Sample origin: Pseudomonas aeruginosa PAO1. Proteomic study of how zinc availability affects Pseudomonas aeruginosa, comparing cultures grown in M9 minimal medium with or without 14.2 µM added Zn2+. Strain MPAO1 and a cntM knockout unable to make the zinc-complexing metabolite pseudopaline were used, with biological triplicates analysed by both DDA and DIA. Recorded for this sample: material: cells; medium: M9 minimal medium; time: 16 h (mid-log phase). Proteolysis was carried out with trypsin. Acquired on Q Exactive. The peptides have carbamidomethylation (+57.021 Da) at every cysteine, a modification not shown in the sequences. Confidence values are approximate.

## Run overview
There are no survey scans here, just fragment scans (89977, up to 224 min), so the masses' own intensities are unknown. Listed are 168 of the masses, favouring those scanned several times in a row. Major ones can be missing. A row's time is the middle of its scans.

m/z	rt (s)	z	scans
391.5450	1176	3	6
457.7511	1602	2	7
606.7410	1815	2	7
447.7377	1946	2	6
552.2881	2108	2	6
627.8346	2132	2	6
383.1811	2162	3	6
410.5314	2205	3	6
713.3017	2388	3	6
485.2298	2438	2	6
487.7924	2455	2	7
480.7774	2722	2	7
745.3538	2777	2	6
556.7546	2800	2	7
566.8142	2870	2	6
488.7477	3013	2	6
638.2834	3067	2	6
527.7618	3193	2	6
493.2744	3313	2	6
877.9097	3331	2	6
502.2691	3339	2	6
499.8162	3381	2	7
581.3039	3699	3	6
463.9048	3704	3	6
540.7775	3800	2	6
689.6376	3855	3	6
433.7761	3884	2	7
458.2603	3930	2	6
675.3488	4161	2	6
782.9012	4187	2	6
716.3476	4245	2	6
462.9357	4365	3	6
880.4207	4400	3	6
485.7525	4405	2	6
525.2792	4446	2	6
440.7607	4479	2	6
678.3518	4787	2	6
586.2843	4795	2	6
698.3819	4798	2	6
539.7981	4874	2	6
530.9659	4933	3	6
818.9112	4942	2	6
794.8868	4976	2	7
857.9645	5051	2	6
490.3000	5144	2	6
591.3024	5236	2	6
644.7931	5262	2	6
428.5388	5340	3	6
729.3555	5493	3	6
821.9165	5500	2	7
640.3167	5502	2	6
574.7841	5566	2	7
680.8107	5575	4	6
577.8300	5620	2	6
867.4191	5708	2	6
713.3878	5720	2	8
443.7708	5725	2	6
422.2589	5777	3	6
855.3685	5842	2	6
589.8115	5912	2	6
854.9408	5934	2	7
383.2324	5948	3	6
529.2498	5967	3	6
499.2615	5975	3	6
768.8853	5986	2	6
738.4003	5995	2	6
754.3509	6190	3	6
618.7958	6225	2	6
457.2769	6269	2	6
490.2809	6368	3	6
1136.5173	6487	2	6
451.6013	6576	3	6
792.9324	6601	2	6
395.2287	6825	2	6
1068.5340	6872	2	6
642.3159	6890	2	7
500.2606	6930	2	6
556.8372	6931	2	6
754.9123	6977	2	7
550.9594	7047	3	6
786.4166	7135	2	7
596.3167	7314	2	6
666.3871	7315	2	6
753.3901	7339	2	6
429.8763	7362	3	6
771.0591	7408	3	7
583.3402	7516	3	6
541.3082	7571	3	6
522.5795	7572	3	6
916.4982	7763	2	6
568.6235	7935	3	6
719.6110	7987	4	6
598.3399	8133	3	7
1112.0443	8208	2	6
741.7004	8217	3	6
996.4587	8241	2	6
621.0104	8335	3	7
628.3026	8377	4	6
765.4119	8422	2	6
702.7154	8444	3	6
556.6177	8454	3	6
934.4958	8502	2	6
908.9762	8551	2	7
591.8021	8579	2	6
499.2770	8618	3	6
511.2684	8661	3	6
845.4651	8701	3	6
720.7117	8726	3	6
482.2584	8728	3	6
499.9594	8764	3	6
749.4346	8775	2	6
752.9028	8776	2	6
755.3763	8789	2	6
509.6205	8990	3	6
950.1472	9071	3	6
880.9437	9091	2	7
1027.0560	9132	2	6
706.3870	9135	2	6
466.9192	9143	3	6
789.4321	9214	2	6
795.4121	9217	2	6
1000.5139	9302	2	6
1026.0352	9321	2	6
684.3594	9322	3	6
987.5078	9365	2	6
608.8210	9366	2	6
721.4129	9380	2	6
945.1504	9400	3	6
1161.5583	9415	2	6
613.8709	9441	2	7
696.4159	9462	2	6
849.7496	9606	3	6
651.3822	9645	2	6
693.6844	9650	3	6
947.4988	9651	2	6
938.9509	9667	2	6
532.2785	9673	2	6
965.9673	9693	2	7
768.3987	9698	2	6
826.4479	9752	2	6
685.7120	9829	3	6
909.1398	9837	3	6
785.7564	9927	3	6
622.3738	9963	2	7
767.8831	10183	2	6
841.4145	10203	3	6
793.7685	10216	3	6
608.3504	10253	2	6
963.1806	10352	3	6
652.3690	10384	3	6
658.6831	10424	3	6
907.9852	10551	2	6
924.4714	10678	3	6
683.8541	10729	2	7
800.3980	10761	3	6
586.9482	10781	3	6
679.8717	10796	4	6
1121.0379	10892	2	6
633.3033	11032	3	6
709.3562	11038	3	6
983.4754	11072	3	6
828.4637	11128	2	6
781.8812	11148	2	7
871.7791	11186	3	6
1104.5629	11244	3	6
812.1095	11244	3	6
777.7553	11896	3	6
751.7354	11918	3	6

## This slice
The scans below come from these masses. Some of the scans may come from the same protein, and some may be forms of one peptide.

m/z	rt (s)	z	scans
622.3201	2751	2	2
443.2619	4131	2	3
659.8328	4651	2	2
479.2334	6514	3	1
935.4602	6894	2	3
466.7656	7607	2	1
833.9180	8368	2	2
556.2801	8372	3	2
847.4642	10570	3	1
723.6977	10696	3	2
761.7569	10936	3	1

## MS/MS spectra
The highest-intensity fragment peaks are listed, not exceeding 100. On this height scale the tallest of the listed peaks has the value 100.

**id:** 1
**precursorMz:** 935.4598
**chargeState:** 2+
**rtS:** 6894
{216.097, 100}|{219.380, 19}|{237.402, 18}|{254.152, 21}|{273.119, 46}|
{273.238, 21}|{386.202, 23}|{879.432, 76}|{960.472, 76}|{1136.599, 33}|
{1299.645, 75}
Candidate: NTGLYANGVTPAYGNVMK
Match confidence: 90%
From: Glycine betaine transmethylase (gbt, Q9HZC6)
What each peak is: 216.097 (b2), 879.432 (y8), 273.119 (b3), 386.202 (b4)

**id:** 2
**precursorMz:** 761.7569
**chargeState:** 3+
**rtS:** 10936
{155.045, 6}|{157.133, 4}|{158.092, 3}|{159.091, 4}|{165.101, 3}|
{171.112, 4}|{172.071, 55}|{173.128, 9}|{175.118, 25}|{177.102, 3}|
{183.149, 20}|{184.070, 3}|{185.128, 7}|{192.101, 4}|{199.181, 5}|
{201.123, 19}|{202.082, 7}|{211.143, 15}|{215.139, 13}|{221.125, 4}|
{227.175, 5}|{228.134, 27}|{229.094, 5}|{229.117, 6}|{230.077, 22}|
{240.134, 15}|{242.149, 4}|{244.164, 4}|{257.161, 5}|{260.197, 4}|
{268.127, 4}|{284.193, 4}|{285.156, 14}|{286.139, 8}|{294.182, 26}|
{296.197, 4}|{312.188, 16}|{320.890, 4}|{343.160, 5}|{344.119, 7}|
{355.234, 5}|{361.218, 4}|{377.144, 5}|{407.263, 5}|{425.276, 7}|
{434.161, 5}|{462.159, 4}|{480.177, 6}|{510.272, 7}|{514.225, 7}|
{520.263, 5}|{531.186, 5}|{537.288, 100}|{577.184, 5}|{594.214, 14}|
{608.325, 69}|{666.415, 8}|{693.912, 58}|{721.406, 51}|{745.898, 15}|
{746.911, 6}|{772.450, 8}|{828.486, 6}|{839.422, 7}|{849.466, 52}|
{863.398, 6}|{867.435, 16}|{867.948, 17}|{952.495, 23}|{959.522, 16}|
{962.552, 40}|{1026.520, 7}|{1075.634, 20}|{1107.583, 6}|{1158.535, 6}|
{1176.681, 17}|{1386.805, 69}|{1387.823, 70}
Candidate: GNLNNDLGVPLTLLQLAPQHR
Match confidence: 99%
From: UDP-N-acetylmuramoyl-tripeptide--D-alanyl-D-alanine ligase (murF, Q9HVZ7)
What each peak is: 537.288 (y4), 1386.805 (y12), 608.325 (y5), 693.912 (y12 2+), 172.071 (b2), 849.466 (y7), 721.406 (y6), 962.552 (y8), 228.134 (internal NL), 294.182 (internal PLT-H2O), 175.118 (y1), 230.077 (internal ND), 183.149 (internal PL-CO), 1075.634 (y9), 201.123 (internal DL-CO), 1176.681 (y10), 312.188 (internal PLT), 211.143 (internal PL), 285.156 (b3), 215.139 (internal LT), 666.415 (internal PLTLLQ), 286.139 (internal DLG), 425.276 (internal PLTL), 344.119 (internal NND), 185.128 (internal LA), 202.082 (internal ND-CO), 155.045 (b2-NH3), 1107.583 (b11), 229.117 (internal DL), 199.181 (internal LL-CO), 520.263 (y4-NH3), 229.094 (internal NN), 227.175 (internal LL), 257.161 (a3), 343.160 (internal NDL), 355.234 (internal LLQ), 242.149 (internal LQ), 157.133 (internal LA-CO), 171.112 (internal LG), 268.127 (b3-NH3), 158.092 (y1-NH3)

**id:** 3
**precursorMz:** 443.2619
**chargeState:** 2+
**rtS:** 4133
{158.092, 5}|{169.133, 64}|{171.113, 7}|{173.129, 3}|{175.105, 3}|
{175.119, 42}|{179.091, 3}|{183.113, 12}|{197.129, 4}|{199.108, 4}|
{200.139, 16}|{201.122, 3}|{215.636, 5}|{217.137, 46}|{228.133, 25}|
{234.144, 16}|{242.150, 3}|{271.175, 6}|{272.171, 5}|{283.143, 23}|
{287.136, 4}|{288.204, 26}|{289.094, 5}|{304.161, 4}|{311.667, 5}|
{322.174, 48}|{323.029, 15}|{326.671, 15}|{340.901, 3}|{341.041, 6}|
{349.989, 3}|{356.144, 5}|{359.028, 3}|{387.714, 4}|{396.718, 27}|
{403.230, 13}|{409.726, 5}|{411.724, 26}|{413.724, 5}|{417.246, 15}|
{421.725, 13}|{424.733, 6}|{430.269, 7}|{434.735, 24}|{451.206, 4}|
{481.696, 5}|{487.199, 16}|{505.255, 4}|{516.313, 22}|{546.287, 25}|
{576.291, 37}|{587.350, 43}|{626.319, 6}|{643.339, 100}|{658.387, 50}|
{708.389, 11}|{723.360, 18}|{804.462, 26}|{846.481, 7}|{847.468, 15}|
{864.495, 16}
Candidate: GAVAALVER
Match confidence: 99%
From: UDP-N-acetylmuramoyl-tripeptide--D-alanyl-D-alanine ligase (murF, Q9HVZ7)
What each peak is: 658.387 (y6), 587.350 (y5), 175.119 (y1), 228.133 (b3), 516.313 (y4), 200.139 (a3), 403.230 (y3), 158.092 (y1-NH3), 304.161 (y2), 287.136 (y2-NH3), 242.150 (internal AVA)

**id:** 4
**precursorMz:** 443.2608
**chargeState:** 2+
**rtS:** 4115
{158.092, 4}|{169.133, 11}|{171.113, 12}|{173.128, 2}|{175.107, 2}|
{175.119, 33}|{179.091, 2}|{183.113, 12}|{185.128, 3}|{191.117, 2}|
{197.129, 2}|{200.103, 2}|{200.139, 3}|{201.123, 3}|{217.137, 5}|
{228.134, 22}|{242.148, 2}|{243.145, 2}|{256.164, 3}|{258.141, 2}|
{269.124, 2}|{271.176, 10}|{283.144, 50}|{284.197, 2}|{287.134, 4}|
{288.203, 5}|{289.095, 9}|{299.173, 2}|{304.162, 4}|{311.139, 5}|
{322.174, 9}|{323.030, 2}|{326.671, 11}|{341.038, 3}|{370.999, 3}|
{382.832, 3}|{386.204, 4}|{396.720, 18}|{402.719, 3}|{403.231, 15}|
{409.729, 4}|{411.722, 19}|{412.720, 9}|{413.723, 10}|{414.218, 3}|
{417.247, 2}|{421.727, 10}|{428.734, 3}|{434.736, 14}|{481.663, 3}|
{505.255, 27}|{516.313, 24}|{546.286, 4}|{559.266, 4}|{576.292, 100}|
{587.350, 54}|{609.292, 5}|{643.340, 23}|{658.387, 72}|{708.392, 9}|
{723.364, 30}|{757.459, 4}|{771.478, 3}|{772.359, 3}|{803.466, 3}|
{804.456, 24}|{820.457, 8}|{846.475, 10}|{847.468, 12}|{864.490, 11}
Same precursor as scan 3 and at about the same time. The peaks in common include that scan's b3, y1, y2, y3, y4, y5 and y6.
Candidate: GAVAALVER
Match confidence: 99%
From: UDP-N-acetylmuramoyl-tripeptide--D-alanyl-D-alanine ligase (murF, Q9HVZ7)
What each peak is: 658.387 (y6), 587.350 (y5), 175.119 (y1), 516.313 (y4), 228.134 (b3), 403.231 (y3), 271.176 (a4), 757.459 (y7), 386.204 (y3-NH3), 304.162 (y2), 287.134 (y2-NH3), 158.092 (y1-NH3), 256.164 (internal AAL), 200.139 (a3), 242.148 (internal AVA), 299.173 (b4), 284.197 (internal ALV)

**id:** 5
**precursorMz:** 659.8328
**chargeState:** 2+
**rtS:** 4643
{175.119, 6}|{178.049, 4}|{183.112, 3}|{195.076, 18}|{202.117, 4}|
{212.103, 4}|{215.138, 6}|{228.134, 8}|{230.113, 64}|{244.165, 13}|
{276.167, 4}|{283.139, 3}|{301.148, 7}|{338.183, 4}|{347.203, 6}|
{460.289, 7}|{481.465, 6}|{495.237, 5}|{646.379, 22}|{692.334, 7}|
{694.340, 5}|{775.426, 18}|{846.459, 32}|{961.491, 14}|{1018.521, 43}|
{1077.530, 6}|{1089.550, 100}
Candidate: TQAGDAESVLATR
Match confidence: 99%
From: UDP-N-acetylmuramoyl-tripeptide--D-alanyl-D-alanine ligase (murF, Q9HVZ7)
What each peak is: 1089.550 (y11), 230.113 (b2), 1018.521 (y10), 846.459 (y8), 646.379 (y6), 775.426 (y7), 961.491 (y9), 460.289 (y4), 301.148 (b3), 347.203 (y3), 175.119 (y1), 212.103 (b2-H2O), 202.117 (a2), 276.167 (y2), 283.139 (b3-H2O)

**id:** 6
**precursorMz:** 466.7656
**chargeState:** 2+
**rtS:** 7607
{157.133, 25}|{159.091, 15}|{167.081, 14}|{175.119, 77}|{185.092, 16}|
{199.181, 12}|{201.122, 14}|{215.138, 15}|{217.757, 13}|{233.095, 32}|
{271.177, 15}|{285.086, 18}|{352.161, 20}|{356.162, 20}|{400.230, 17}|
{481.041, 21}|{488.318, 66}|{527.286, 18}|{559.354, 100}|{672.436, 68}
Candidate: EMLASILR
Match confidence: 99%
From: UDP-N-acetylmuramoyl-tripeptide--D-alanyl-D-alanine ligase (murF, Q9HVZ7)
What each peak is: 559.354 (y5), 175.119 (y1), 672.436 (y6), 488.318 (y4), 233.095 (a2), 356.162 (b3-H2O), 271.177 (y2-NH3), 201.122 (internal SI)

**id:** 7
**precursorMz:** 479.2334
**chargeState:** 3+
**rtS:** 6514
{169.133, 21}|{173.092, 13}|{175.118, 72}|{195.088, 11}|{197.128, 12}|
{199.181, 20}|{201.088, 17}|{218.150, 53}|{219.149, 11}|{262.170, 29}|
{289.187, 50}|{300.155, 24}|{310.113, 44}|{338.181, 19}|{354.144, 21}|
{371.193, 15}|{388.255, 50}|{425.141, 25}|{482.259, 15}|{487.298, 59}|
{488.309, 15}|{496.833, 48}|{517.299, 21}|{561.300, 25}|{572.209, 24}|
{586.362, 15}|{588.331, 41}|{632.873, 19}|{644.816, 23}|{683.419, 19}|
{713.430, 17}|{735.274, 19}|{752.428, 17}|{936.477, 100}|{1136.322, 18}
Candidate: FDGHDYLAEVAAK
Match confidence: 99%
From: UDP-N-acetylmuramoyl-tripeptide--D-alanyl-D-alanine ligase (murF, Q9HVZ7)
What each peak is: 218.150 (y2), 388.255 (y4), 289.187 (y3), 310.113 (internal DGH), 588.331 (y6), 425.141 (internal DGHD), 300.155 (internal AEV), 572.209 (b5), 644.816 (y12 2+), 517.299 (y5), 735.274 (b6), 371.193 (internal AEVA)

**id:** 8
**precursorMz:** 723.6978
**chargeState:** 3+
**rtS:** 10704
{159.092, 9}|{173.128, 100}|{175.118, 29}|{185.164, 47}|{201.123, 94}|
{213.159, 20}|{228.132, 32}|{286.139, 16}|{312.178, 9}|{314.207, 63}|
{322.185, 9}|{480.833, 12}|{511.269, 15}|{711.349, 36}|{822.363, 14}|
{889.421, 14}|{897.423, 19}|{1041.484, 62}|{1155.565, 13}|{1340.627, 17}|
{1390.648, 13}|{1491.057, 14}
Candidate: TVLVLGDMGELGSWAEQAHR
Match confidence: 99%
From: UDP-N-acetylmuramoyl-tripeptide--D-alanyl-D-alanine ligase (murF, Q9HVZ7)
What each peak is: 173.128 (a2), 201.123 (b2), 314.207 (b3), 1041.484 (y9), 185.164 (internal VL-CO), 711.349 (y6), 175.118 (y1), 213.159 (internal VL), 897.423 (y7), 1340.627 (y12), 286.139 (internal LGD), 511.269 (y4), 822.363 (y15 2+), 312.178 (y2), 159.092 (W immonium)

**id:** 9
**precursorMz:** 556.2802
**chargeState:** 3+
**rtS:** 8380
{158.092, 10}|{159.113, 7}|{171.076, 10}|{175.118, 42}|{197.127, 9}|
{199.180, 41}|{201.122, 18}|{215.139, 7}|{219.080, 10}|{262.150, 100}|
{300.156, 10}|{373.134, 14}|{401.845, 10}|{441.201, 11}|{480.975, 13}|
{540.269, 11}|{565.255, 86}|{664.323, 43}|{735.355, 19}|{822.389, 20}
Candidate: LIGEDAVFSAVSTDSR
Match confidence: 90%
From: UDP-N-acetylmuramoyl-tripeptide--D-alanyl-D-alanine ligase (murF, Q9HVZ7)
What each peak is: 262.150 (y2), 565.255 (y5), 664.323 (y6), 175.118 (y1), 199.180 (a2), 822.389 (y8), 735.355 (y7), 373.134 (internal GEDA), 158.092 (y1-NH3), 300.156 (internal IGE)

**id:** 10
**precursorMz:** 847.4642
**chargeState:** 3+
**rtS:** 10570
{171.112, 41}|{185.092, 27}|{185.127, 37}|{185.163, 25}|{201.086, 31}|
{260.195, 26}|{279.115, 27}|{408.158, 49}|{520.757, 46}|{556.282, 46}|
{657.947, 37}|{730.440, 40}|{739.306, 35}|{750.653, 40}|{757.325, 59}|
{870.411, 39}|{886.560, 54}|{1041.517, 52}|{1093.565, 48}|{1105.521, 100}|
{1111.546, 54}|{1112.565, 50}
Candidate: HFADQASLIGALATEQPTTTILIK with an M+1 precursor
Match confidence: 90%
From: UDP-N-acetylmuramoyl-tripeptide--D-alanyl-D-alanine ligase (murF, Q9HVZ7)
What each peak is: 757.325 (b7), 1111.546 (b11), 886.560 (y8), 520.757 (b10 2+), 556.282 (b11 2+), 870.411 (b8), 739.306 (b7-H2O), 260.195 (y2)

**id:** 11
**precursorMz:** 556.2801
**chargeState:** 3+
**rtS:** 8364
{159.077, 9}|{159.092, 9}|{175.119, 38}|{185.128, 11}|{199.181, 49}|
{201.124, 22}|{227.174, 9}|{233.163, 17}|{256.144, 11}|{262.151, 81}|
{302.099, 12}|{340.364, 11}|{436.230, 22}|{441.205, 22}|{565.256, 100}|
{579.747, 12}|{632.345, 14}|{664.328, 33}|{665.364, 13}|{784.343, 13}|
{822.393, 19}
The same precursor as scan 9 and at about the same time. Shared peaks include that scan's y1, y2, y5, y6 and y8.
Candidate: LIGEDAVFSAVSTDSR
Match confidence: 90%
From: UDP-N-acetylmuramoyl-tripeptide--D-alanyl-D-alanine ligase (murF, Q9HVZ7)
What each peak is: 565.256 (y5), 262.151 (y2), 199.181 (a2), 175.119 (y1), 664.328 (y6), 822.393 (y8), 302.099 (internal GED), 159.077 (internal SA), 227.174 (b2)

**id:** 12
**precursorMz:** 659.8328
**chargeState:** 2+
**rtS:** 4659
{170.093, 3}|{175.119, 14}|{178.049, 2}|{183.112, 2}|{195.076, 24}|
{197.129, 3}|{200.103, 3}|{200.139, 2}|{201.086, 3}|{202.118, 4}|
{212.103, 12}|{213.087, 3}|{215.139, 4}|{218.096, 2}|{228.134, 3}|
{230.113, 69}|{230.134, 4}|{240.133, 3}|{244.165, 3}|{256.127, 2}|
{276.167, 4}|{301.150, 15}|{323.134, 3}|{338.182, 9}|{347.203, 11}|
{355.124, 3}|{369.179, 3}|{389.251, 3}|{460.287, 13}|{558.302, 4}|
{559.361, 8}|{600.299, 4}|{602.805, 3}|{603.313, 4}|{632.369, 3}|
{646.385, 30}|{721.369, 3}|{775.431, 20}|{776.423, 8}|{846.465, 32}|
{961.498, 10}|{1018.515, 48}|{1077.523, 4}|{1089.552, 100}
Same precursor as scan 5 and at about the same time. Shared peaks include that scan's y3, y4, y6, y7, y8, y9, y10 and y11.
Candidate: TQAGDAESVLATR
Match confidence: 99%
From: UDP-N-acetylmuramoyl-tripeptide--D-alanyl-D-alanine ligase (murF, Q9HVZ7)
What each peak is: 1089.552 (y11), 230.113 (b2), 1018.515 (y10), 846.465 (y8), 646.385 (y6), 775.431 (y7), 301.150 (b3), 175.119 (y1), 460.287 (y4), 212.103 (b2-H2O), 347.203 (y3), 961.498 (y9), 559.361 (y5), 276.167 (y2), 202.118 (a2), 600.299 (y12-H2O 2+), 200.103 (internal QA), 201.086 (internal AE), 213.087 (b2-NH3)

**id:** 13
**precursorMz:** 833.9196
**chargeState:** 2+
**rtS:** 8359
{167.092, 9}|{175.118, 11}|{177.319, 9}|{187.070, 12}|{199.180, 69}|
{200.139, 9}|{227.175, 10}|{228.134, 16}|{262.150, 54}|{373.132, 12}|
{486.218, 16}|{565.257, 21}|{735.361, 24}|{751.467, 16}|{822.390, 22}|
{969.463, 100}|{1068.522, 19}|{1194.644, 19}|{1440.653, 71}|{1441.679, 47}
The same neutral mass as scan 9, at another charge and at about the same time. Recurring here: that scan's y1, y2, y5, y7 and y8.
Candidate: LIGEDAVFSAVSTDSR
Match confidence: 99%
From: UDP-N-acetylmuramoyl-tripeptide--D-alanyl-D-alanine ligase (murF, Q9HVZ7)
What each peak is: 969.463 (y9), 1440.653 (y14), 199.180 (a2), 262.150 (y2), 735.361 (y7), 822.390 (y8), 565.257 (y5), 1068.522 (y10), 187.070 (internal GE), 373.132 (internal GEDA), 175.118 (y1), 227.175 (b2)

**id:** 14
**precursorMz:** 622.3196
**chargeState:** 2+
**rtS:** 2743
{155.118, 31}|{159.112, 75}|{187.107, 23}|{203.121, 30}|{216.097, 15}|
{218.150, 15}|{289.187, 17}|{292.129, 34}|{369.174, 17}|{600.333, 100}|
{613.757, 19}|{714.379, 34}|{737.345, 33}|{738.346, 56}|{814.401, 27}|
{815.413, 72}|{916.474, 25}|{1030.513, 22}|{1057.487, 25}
Candidate: GGVNTTNPVDAAK
Match confidence: 99%
From: Glycine betaine transmethylase (gbt, Q9HZC6)
What each peak is: 600.333 (y6), 815.413 (y8), 714.379 (y7), 916.474 (y9), 1030.513 (y10), 289.187 (y3), 218.150 (y2), 216.097 (internal NT)

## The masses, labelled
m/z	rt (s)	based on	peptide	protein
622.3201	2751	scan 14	GGVNTTNPVDAAK	gbt
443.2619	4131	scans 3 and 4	GAVAALVER	murF
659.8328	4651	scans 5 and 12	TQAGDAESVLATR	murF
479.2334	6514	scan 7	FDGHDYLAEVAAK	murF
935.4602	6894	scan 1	NTGLYANGVTPAYGNVMK	gbt
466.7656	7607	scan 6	EMLASILR	murF
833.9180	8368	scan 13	LIGEDAVFSAVSTDSR	murF
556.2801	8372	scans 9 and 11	LIGEDAVFSAVSTDSR	murF
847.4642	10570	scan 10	HFADQASLIGALATEQPTTTILIK with an M+1 precursor	murF
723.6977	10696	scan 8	TVLVLGDMGELGSWAEQAHR	murF
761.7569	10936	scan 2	GNLNNDLGVPLTLLQLAPQHR	murF

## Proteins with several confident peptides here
- Scans 1 and 14: 2 peptides of Glycine betaine transmethylase (gbt, Q9HZC6). These scans cover residues 190-202 and 303-320 of its 654 residues.
- Scans 2, 3, 4, 5, 6, 7, 8, 9, 10, 11, 12 and 13: 8 peptides of UDP-N-acetylmuramoyl-tripeptide--D-alanyl-D-alanine ligase (murF, Q9HVZ7). These scans cover residues 18-33, 49-70, 118-159, 361-380 and 413-436 of its 458 residues.